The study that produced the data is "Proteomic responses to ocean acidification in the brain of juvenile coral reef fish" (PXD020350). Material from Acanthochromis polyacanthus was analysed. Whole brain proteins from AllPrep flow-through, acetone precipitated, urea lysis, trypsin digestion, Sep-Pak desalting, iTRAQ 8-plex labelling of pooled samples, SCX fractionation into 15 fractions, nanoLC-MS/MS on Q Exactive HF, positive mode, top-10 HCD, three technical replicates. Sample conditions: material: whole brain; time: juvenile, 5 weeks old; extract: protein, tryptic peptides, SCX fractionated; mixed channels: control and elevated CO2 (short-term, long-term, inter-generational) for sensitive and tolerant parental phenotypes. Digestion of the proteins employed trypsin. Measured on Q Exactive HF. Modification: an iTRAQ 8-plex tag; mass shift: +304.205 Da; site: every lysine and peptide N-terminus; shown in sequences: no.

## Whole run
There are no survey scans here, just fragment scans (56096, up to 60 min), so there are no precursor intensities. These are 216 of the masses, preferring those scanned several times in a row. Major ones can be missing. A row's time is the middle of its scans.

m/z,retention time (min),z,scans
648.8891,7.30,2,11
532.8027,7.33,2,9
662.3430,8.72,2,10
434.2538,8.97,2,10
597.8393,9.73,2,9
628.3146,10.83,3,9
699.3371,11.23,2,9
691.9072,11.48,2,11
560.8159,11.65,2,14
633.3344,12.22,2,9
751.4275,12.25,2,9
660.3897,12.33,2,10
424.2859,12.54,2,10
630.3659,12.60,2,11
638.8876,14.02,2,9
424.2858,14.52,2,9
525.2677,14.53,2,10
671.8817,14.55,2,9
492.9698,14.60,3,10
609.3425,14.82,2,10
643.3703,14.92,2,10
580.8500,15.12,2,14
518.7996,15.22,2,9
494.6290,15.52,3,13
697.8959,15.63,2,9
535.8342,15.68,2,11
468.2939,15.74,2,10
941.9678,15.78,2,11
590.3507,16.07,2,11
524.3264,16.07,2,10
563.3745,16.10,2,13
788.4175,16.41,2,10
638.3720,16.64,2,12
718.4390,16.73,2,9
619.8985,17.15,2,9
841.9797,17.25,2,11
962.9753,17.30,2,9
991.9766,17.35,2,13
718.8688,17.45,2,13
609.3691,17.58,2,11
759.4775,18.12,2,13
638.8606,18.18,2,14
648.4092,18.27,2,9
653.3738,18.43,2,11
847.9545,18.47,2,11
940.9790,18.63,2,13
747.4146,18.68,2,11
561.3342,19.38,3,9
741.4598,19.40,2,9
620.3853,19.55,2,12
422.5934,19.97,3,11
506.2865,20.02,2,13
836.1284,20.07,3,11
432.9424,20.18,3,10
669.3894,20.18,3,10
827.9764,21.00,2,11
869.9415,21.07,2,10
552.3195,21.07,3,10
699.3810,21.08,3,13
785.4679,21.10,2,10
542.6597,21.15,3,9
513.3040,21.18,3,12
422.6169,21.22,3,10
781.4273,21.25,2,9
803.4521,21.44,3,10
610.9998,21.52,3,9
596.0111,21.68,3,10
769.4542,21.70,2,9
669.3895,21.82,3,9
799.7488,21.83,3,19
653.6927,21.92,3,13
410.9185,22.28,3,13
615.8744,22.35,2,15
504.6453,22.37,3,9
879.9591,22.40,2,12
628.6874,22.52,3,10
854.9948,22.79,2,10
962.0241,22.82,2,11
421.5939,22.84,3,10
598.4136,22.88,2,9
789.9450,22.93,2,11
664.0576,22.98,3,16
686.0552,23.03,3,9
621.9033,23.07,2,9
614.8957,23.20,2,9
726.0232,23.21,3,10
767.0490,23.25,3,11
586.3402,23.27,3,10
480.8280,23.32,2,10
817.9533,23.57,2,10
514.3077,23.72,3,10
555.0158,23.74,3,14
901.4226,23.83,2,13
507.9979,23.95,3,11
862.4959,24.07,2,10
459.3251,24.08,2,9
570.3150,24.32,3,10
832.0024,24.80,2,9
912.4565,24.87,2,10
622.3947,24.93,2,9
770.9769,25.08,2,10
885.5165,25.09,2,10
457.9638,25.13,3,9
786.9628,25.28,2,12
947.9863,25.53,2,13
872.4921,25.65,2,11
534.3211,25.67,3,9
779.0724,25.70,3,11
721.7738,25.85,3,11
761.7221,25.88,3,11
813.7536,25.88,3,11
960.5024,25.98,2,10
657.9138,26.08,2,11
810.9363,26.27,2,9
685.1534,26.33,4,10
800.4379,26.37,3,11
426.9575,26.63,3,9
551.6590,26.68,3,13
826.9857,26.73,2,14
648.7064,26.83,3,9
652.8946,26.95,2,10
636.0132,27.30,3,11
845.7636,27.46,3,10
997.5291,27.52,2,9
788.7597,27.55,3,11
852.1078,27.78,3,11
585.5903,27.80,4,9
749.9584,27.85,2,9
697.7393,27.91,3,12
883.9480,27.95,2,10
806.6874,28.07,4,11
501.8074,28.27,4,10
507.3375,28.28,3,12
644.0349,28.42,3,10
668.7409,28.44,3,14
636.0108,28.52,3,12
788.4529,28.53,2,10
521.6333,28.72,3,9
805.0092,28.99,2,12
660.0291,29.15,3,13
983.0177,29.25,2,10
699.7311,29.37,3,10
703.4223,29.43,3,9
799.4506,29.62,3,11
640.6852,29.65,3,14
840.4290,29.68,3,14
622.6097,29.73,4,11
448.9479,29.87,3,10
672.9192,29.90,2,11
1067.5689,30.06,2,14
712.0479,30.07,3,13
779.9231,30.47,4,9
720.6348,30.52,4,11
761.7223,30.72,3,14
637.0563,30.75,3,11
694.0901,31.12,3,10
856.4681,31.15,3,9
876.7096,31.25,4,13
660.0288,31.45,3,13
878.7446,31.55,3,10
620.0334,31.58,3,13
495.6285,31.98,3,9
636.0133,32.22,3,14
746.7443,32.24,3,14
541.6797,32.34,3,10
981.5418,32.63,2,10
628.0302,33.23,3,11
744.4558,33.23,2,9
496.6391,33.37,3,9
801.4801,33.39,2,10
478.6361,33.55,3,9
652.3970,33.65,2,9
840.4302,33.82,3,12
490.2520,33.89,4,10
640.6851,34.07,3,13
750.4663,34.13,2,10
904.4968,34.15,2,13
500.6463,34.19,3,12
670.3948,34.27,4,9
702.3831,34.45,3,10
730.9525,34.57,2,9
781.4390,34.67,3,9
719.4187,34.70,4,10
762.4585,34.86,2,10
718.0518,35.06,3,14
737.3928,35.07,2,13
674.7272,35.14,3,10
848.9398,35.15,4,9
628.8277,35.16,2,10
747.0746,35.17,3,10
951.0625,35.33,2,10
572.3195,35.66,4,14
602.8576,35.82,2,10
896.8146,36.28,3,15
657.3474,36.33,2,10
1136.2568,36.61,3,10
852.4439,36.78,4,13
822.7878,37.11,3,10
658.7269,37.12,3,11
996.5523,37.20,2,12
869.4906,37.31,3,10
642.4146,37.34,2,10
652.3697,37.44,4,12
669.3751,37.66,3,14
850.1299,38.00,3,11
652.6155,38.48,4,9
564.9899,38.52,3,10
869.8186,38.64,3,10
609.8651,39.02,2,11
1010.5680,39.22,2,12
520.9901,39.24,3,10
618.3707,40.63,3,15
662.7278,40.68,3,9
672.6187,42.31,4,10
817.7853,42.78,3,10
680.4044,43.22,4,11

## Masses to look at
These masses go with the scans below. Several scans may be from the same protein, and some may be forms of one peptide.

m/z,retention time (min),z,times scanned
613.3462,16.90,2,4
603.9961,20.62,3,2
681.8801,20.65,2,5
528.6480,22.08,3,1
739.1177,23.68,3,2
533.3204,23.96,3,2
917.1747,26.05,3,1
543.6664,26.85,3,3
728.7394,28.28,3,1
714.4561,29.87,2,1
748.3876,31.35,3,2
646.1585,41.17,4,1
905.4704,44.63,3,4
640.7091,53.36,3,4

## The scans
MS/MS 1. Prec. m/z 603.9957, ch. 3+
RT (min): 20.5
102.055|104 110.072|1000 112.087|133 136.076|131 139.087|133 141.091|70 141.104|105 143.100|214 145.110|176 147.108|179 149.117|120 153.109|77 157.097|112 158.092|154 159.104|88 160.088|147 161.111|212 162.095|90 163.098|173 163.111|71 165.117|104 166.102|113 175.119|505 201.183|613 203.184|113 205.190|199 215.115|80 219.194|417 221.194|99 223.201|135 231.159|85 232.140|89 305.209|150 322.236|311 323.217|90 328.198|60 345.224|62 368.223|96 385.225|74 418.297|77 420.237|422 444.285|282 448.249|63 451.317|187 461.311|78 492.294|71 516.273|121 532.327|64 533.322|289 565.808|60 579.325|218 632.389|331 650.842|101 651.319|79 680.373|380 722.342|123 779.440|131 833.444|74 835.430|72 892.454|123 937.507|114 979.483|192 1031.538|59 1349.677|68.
Best match: RPGEEGTVTSFLGR [99%]
Assigned peaks: 175.119 -> y1; 232.140 -> y2; 345.224 -> y3; 492.294 -> y4; 579.325 -> y5; 680.373 -> y6; 779.440 -> y7; 937.507 -> y9; 1349.677 -> y13; 461.311 -> b1; 231.159 -> b1^2+; 1031.538 -> b7; 516.273 -> b7^2+; 565.808 -> b8^2+; 158.092 -> y1-17; 215.115 -> y2-17; 328.198 -> y3-17; 650.842 -> b10-18^2+; 102.055 -> immonium E; 112.087 -> immonium R-17

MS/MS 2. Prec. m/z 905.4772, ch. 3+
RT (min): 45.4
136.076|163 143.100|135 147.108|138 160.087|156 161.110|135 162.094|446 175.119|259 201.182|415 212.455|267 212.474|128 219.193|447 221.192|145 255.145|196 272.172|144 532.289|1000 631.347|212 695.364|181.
Best match: unknown

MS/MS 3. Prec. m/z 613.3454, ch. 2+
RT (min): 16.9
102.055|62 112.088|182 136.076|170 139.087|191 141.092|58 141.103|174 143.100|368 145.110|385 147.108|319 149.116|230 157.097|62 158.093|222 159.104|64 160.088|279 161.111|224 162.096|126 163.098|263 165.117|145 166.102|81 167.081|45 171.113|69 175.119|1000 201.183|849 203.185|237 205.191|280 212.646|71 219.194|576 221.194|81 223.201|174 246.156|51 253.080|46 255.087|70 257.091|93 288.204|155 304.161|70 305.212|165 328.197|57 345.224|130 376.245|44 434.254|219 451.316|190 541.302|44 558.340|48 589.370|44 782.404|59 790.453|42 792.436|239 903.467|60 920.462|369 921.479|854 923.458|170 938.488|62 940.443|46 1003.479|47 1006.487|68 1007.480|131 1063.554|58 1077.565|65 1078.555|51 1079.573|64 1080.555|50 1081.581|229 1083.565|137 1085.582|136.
Best match: EAYNVGIR [99%]
Assigned peaks: 175.119 -> y1; 288.204 -> y2; 345.224 -> y3; 558.340 -> y5; 792.436 -> y7; 434.254 -> b1; 782.404 -> b4; 938.488 -> b6; 158.093 -> y1-17; 328.197 -> y3-17; 541.302 -> y5-17; 102.055 -> immonium E; 112.088 -> immonium R-17; 136.076 -> immonium Y; 305.212 -> whole tag

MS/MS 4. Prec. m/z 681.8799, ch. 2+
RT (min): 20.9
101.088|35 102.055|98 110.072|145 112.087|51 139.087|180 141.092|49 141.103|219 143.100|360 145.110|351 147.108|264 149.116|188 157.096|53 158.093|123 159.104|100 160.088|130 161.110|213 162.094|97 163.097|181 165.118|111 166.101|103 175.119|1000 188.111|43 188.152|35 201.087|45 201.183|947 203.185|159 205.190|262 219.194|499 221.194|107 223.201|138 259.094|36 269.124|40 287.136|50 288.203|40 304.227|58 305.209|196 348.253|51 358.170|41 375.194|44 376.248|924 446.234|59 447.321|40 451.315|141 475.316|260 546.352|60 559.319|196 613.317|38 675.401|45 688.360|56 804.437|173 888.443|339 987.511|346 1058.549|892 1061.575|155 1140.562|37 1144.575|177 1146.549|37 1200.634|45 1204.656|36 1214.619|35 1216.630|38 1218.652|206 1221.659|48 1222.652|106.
Best match: AVAEELAAER [99%]
Assigned peaks: 175.119 -> y1; 375.194 -> y3; 446.234 -> y4; 559.319 -> y5; 688.360 -> y6; 888.443 -> y8; 987.511 -> y9; 376.248 -> b1; 475.316 -> b2; 546.352 -> b3; 675.401 -> b4; 804.437 -> b5; 158.093 -> y1-17; 287.136 -> y2-17; 358.170 -> y3-17; 348.253 -> a1; 447.321 -> a2; 102.055 -> immonium E; 112.087 -> immonium R-17; 305.209 -> whole tag

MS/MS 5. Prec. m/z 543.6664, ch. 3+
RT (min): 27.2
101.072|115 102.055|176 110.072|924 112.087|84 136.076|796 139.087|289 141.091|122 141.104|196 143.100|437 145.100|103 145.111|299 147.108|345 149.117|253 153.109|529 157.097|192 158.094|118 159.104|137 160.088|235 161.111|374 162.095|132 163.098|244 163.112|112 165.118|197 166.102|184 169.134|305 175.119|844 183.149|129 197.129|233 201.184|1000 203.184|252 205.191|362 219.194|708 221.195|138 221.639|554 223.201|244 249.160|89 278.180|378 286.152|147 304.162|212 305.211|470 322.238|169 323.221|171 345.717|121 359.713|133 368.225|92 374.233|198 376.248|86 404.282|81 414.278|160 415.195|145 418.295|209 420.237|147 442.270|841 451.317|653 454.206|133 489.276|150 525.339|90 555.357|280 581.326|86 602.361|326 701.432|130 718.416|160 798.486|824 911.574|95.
Best match: HLYLPVLSQVR [99%]
Assigned peaks: 175.119 -> y1; 489.276 -> y4; 602.361 -> y5; 701.432 -> y6; 798.486 -> y7; 911.574 -> y8; 442.270 -> b1; 221.639 -> b1^2+; 555.357 -> b2; 278.180 -> b2^2+; 718.416 -> b3; 359.713 -> b3^2+; 158.094 -> y1-17; 414.278 -> a1; 101.072 -> immonium Q; 110.072 -> immonium H; 112.087 -> immonium R-17; 136.076 -> immonium Y; 305.211 -> whole tag

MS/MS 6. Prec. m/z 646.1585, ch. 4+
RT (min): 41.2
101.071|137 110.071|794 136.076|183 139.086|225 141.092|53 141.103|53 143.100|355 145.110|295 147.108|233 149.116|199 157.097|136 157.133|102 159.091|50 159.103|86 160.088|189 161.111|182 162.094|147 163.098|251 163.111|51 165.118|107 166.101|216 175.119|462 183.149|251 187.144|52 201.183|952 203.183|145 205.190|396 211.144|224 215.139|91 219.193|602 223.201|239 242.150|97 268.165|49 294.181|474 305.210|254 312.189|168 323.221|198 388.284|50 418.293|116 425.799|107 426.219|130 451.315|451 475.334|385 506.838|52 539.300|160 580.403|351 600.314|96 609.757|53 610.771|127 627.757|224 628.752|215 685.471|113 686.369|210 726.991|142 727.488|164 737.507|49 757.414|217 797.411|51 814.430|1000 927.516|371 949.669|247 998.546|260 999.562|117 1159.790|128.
Best match: KLVPLPLTLALGAFLNHR [99%]
Assigned peaks: 175.119 -> y1; 426.219 -> y3; 539.300 -> y4; 686.369 -> y5; 757.414 -> y6; 814.430 -> y7; 927.516 -> y8; 998.546 -> y9; 737.507 -> b1; 425.799 -> b2^2+; 949.669 -> b3; 475.334 -> b3^2+; 1159.790 -> b5; 580.403 -> b5^2+; 685.471 -> b7^2+; 797.411 -> y7-17; 726.991 -> b8-18^2+; 727.488 -> b8-17^2+; 242.150 -> internal ALG; 294.181 -> internal PLT-18; 312.189 -> internal PLT; 110.071 -> immonium H; 305.210 -> whole tag

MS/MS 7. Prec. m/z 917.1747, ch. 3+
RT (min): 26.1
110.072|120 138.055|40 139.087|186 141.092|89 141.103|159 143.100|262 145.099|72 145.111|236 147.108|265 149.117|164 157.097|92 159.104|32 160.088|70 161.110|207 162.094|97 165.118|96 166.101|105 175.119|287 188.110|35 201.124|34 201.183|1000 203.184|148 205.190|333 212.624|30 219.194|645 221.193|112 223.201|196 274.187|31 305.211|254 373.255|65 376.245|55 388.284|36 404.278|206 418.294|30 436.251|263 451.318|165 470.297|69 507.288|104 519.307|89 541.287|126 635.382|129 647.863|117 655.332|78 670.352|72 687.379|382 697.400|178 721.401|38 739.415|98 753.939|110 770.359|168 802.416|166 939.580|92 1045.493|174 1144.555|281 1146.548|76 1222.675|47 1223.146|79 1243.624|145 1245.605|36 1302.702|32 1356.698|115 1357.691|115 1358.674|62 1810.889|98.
Best match: MAKPEEVLVVENDQGEVVR [99%]
Assigned peaks: 175.119 -> y1; 274.187 -> y2; 373.255 -> y3; 687.379 -> y6; 802.416 -> y7; 1045.493 -> y9; 1144.555 -> y10; 1243.624 -> y11; 1356.698 -> y12; 1810.889 -> y16; 436.251 -> b1; 507.288 -> b2; 939.580 -> b3; 470.297 -> b3^2+; 647.863 -> b6^2+; 697.400 -> b7^2+; 753.939 -> b8^2+; 670.352 -> y6-17; 305.211 -> whole tag; 1357.691 -> y12 iso1

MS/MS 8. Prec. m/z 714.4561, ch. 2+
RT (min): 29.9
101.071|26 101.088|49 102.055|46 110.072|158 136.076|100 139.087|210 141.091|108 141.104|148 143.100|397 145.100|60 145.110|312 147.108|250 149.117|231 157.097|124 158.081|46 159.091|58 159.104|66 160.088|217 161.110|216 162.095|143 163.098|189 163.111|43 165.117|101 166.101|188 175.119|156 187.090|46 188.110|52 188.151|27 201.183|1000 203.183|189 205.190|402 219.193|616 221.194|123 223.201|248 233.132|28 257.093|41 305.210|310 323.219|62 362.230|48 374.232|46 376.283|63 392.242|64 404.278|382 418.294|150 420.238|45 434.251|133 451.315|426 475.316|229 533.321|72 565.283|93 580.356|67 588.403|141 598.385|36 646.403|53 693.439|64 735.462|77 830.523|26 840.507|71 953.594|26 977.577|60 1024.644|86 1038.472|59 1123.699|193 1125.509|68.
Best match: VAIFIEK [90%] / VALFLEK [10%]
I/L variants: identical fragment masses.
Assigned peaks for the leading candidate: 451.315 -> y1; 580.356 -> y2; 693.439 -> y3; 840.507 -> y4; 953.594 -> y5; 404.278 -> b1; 475.316 -> b2; 588.403 -> b3; 735.462 -> b4; 376.283 -> a1; 102.055 -> immonium E; 305.210 -> whole tag

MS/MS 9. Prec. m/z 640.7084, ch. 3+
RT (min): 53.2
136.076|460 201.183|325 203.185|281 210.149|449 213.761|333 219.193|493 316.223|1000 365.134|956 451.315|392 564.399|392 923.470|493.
Best match: M[Oxidation]TWSPKNK [55%] / anything else [45%]
Assigned peaks: 451.315 -> y1; 923.470 -> b5

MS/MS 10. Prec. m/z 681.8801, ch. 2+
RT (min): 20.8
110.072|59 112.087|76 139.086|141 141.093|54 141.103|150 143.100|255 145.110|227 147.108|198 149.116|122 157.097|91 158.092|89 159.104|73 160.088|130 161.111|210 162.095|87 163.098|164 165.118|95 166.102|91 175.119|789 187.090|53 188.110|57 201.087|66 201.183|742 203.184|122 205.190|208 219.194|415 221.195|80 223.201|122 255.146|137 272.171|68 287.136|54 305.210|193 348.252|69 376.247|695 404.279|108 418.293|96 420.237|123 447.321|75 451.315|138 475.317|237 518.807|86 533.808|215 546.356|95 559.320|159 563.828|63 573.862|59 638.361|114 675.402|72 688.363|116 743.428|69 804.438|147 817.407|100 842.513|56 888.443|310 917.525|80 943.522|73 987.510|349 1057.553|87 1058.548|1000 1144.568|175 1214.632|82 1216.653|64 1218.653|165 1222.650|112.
Same precursor as scan 4 and at about the same time. Shared peaks include that scan's b3, b4, b5, y1, y5, y6, y8 and y9.
Best match: AVAEELAAER [99%]
Assigned peaks: 175.119 -> y1; 559.320 -> y5; 688.363 -> y6; 817.407 -> y7; 888.443 -> y8; 987.510 -> y9; 376.247 -> b1; 475.317 -> b2; 546.356 -> b3; 675.402 -> b4; 804.438 -> b5; 917.525 -> b6; 158.092 -> y1-17; 287.136 -> y2-17; 348.252 -> a1; 447.321 -> a2; 112.087 -> immonium R-17; 305.210 -> whole tag

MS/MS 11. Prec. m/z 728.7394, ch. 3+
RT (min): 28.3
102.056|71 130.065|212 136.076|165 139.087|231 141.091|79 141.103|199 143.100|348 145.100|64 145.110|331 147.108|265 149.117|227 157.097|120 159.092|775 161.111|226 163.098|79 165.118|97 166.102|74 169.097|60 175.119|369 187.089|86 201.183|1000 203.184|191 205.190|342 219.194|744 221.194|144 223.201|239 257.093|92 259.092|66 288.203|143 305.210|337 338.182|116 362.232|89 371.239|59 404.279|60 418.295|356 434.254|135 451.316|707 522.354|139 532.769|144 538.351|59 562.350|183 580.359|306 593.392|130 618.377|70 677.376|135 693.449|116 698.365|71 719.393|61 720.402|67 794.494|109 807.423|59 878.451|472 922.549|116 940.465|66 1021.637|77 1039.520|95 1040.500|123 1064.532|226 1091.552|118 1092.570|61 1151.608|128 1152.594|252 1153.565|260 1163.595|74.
Best match: GTVDSNWVVGATIEK [99%]
Assigned peaks: 451.316 -> y1; 580.359 -> y2; 693.449 -> y3; 794.494 -> y4; 922.549 -> y6; 362.232 -> b1; 562.350 -> b3; 677.376 -> b4; 878.451 -> b6; 1064.532 -> b7; 1163.595 -> b8; 102.056 -> immonium E; 159.092 -> immonium W; 305.210 -> whole tag

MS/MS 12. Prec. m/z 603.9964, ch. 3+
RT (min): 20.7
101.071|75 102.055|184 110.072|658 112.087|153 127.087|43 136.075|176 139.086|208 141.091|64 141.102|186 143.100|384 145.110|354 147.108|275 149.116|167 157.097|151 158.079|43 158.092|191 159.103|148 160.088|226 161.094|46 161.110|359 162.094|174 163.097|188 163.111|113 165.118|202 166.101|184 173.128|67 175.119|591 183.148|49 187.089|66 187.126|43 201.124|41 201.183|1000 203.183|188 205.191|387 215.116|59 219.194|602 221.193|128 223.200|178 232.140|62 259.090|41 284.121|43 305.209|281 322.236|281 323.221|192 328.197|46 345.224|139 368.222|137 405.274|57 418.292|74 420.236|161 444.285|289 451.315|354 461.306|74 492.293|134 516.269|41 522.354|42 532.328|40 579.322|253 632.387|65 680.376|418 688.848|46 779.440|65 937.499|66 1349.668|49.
The same precursor as scan 1 and at about the same time. Recurring here: scan 1's y2, y3, y4, y5, y6, y7, y9 and y13.
Best match: RPGEEGTVTSFLGR [99%]
Assigned peaks: 175.119 -> y1; 232.140 -> y2; 345.224 -> y3; 492.293 -> y4; 579.322 -> y5; 680.376 -> y6; 779.440 -> y7; 937.499 -> y9; 1349.668 -> y13; 461.306 -> b1; 516.269 -> b7^2+; 158.092 -> y1-17; 215.116 -> y2-17; 328.197 -> y3-17; 102.055 -> immonium E; 112.087 -> immonium R-17; 305.209 -> whole tag

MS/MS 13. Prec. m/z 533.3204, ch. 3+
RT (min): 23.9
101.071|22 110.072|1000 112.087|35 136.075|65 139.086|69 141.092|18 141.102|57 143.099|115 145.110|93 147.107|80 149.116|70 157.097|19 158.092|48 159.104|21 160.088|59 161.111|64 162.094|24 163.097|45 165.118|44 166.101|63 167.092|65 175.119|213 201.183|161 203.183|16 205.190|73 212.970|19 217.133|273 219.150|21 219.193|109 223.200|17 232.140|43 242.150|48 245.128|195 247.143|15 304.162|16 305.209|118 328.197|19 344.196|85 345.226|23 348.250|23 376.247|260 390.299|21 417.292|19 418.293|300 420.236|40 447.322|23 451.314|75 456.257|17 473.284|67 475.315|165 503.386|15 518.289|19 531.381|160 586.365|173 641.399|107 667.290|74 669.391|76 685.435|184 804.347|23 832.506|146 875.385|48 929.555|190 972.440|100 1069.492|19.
Best match: AVGHPFVIQLGR [99%]
Assigned peaks: 175.119 -> y1; 232.140 -> y2; 345.226 -> y3; 473.284 -> y4; 586.365 -> y5; 685.435 -> y6; 832.506 -> y7; 929.555 -> y8; 376.247 -> b1; 475.315 -> b2; 669.391 -> b4; 158.092 -> y1-17; 328.197 -> y3-17; 456.257 -> y4-17; 348.250 -> a1; 447.322 -> a2; 641.399 -> a4; 157.097 -> internal VG; 217.133 -> internal PF-28; 219.150 -> internal FV-28; 242.150 -> internal IQ; 245.128 -> internal PF; 247.143 -> internal FV; 344.196 -> internal PFV; 101.071 -> immonium Q; 110.072 -> immonium H; 112.087 -> immonium R-17

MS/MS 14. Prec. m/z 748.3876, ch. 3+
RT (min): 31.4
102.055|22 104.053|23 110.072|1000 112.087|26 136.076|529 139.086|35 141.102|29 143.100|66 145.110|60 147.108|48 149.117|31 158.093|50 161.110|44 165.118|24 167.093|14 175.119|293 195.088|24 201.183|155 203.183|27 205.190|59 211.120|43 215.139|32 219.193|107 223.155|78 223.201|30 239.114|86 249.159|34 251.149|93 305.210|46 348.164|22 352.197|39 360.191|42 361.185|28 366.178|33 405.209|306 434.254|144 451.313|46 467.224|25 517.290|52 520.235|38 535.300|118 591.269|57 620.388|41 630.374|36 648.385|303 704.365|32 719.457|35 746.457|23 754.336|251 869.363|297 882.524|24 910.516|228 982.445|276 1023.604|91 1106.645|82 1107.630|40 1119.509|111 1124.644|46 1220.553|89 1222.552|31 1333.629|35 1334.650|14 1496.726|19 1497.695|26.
Best match: ETLVYLTHLDYADTER [99%]
Assigned peaks: 175.119 -> y1; 405.209 -> y3; 520.235 -> y4; 591.269 -> y5; 754.336 -> y6; 869.363 -> y7; 982.445 -> y8; 1119.509 -> y9; 1220.553 -> y10; 1333.629 -> y11; 434.254 -> b1; 535.300 -> b2; 648.385 -> b3; 910.516 -> b5; 1023.604 -> b6; 1124.644 -> b7; 158.093 -> y1-17; 517.290 -> b2-18; 630.374 -> b3-18; 1106.645 -> b7-18; 620.388 -> a3; 882.524 -> a5; 211.120 -> internal TH-28; 215.139 -> internal TL; 223.155 -> internal HL-28; 239.114 -> internal TH; 251.149 -> internal HL; 352.197 -> internal LTH; 366.178 -> internal HLD; 467.224 -> internal THLD; 102.055 -> immonium E; 110.072 -> immonium H; 112.087 -> immonium R-17; 136.076 -> immonium Y; 305.210 -> whole tag

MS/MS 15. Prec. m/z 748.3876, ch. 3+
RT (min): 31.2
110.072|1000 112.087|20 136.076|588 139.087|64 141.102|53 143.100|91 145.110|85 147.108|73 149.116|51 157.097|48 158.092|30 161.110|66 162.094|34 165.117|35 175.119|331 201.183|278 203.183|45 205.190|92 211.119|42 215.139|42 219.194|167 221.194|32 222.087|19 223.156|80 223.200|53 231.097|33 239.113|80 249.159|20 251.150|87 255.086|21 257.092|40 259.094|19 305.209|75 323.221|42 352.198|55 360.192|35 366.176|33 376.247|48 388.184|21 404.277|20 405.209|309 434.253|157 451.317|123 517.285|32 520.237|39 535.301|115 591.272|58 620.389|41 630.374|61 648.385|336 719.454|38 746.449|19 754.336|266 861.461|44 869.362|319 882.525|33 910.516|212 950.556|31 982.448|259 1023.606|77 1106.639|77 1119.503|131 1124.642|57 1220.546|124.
Same precursor as scan 14 and at about the same time. The peaks in common include scan 14's y3, y4, y5, y6, y7, y8, y9 and y10.
Best match: ETLVYLTHLDYADTER [99%]
Assigned peaks: 175.119 -> y1; 405.209 -> y3; 520.237 -> y4; 591.272 -> y5; 754.336 -> y6; 869.362 -> y7; 982.448 -> y8; 1119.503 -> y9; 1220.546 -> y10; 434.253 -> b1; 535.301 -> b2; 648.385 -> b3; 910.516 -> b5; 1023.606 -> b6; 1124.642 -> b7; 158.092 -> y1-17; 388.184 -> y3-17; 517.285 -> b2-18; 630.374 -> b3-18; 1106.639 -> b7-18; 620.389 -> a3; 882.525 -> a5; 211.119 -> internal TH-28; 215.139 -> internal TL; 223.156 -> internal HL-28; 231.097 -> internal TE; 239.113 -> internal TH; 251.150 -> internal HL; 352.198 -> internal LTH; 366.176 -> internal HLD; 110.072 -> immonium H; 112.087 -> immonium R-17; 136.076 -> immonium Y; 305.209 -> whole tag

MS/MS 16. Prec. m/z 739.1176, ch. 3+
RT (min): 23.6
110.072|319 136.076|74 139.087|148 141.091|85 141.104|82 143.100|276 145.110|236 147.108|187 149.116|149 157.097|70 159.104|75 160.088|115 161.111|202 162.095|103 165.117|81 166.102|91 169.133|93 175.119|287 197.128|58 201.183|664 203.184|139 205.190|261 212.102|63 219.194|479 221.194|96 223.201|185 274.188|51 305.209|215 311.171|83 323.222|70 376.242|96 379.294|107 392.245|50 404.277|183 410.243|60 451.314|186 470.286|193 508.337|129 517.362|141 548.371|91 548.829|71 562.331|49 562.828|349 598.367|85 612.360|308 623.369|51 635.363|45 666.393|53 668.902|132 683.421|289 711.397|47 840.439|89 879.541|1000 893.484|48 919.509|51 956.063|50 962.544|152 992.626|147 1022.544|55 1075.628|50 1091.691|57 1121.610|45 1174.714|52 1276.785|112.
Best match: SKDGQVIPVPNVVVR [99%]
Assigned peaks: 175.119 -> y1; 274.188 -> y2; 683.421 -> y6; 879.541 -> y8; 992.626 -> y9; 1091.691 -> y10; 1276.785 -> y12; 392.245 -> b1; 470.286 -> b3^2+; 562.828 -> b5^2+; 612.360 -> b6^2+; 668.902 -> b7^2+; 666.393 -> y6-17; 311.171 -> internal VPN

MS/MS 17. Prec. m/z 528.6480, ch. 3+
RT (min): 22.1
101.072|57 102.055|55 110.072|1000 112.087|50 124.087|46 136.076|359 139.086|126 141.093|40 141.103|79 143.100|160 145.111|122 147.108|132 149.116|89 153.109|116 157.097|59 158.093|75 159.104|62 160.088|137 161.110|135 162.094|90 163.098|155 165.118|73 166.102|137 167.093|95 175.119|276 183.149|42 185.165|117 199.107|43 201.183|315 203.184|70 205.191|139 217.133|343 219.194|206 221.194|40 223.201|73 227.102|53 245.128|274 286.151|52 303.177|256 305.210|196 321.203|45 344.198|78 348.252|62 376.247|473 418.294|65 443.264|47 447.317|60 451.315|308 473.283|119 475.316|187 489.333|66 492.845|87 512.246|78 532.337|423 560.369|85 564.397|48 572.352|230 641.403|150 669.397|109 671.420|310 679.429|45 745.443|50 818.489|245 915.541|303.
Best match: AVGHPFVVQLGR [99%]
Assigned peaks: 175.119 -> y1; 473.283 -> y4; 572.352 -> y5; 671.420 -> y6; 818.489 -> y7; 915.541 -> y8; 376.247 -> b1; 475.316 -> b2; 532.337 -> b3; 669.397 -> b4; 158.093 -> y1-17; 348.252 -> a1; 641.403 -> a4; 157.097 -> internal VG; 217.133 -> internal PF-28; 245.128 -> internal PF; 344.198 -> internal PFV; 443.264 -> internal PFVV; 101.072 -> immonium Q; 110.072 -> immonium H; 112.087 -> immonium R-17; 305.210 -> whole tag

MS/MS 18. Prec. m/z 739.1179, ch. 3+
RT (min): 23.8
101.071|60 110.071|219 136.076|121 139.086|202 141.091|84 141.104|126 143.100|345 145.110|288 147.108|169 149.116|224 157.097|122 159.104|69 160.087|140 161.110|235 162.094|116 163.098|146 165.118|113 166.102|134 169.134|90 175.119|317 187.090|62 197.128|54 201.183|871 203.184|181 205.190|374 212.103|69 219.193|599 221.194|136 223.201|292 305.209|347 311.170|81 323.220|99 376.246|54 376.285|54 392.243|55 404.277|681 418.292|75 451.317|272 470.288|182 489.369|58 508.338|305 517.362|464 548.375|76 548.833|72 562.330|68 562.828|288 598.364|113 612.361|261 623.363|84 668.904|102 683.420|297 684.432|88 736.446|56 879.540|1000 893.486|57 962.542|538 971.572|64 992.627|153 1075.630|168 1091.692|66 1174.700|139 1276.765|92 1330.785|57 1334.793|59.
The same precursor as scan 16 and at about the same time. Shared peaks include that scan's b6^2+, b7^2+, y1, y6, y8, y9, y10 and y12.
Best match: SKDGQVIPVPNVVVR [99%]
Assigned peaks: 175.119 -> y1; 683.420 -> y6; 879.540 -> y8; 992.627 -> y9; 1091.692 -> y10; 1276.765 -> y12; 392.243 -> b1; 470.288 -> b3^2+; 562.828 -> b5^2+; 612.361 -> b6^2+; 668.904 -> b7^2+; 971.572 -> b13^2+; 311.170 -> internal VPN; 101.071 -> immonium Q; 305.209 -> whole tag

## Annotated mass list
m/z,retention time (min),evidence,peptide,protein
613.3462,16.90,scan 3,EAYNVGIR,Betaine-homocysteine methyltransferase (A0A3Q1EEV1)
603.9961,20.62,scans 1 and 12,RPGEEGTVTSFLGR,Translocase of outer mitochondrial membrane 40 homolog (yeast) (A0A3Q1F767)
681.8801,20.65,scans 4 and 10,AVAEELAAER,Betaine-homocysteine methyltransferase (A0A3Q1EEV1)
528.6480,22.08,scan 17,AVGHPFVVQLGR,Exportin-1 (A0A3Q1EC96)
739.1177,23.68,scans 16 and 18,SKDGQVIPVPNVVVR,Regulator of chromosome condensation 2 (A0A3Q1FNF3)
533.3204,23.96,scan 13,AVGHPFVIQLGR,a variant or close relative of Exportin-1 (A0A3Q1EC96)
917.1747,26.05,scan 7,MAKPEEVLVVENDQGEVVR,Exportin-1 (A0A3Q1EC96)
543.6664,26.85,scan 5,HLYLPVLSQVR,Exportin-1 (A0A3Q1EC96)
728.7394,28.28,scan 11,GTVDSNWVVGATIEK,Translocase of outer mitochondrial membrane 40 homolog (yeast) (A0A3Q1F767)
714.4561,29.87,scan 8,VAIFIEK,Regulator of chromosome condensation 2 (A0A3Q1FNF3)
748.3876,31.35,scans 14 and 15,ETLVYLTHLDYADTER,Exportin-1 (A0A3Q1EC96)
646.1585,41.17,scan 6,KLVPLPLTLALGAFLNHR,Translocase of outer mitochondrial membrane 40 homolog (yeast) (A0A3Q1F767)
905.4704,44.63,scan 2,unknown,-
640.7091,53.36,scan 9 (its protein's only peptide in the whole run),M[Oxidation]TWSPKNK (uncertain),"Iroquois homeobox 6a (A0A3Q1GUN1), if the peptide is right (rests on one peptide)"

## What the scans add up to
- Scans 1, 6, 11 and 12: 3 peptides of Translocase of outer mitochondrial membrane 40 homolog (yeast) (A0A3Q1F767). These scans cover residues 221-234 and 297-329 of its 342 residues.
- Scans 3, 4 and 10: 2 peptides of Betaine-homocysteine methyltransferase (A0A3Q1EEV1). These scans cover residues 282-289 and 304-313 of its 399 residues.
- Scans 5, 7, 13, 14, 15 and 17: 5 peptides of Exportin-1 (A0A3Q1EC96) or of its close relatives.
- Scans 8, 16 and 18: 2 peptides of Regulator of chromosome condensation 2 (A0A3Q1FNF3). These scans cover residues 284-305 of its 518 residues.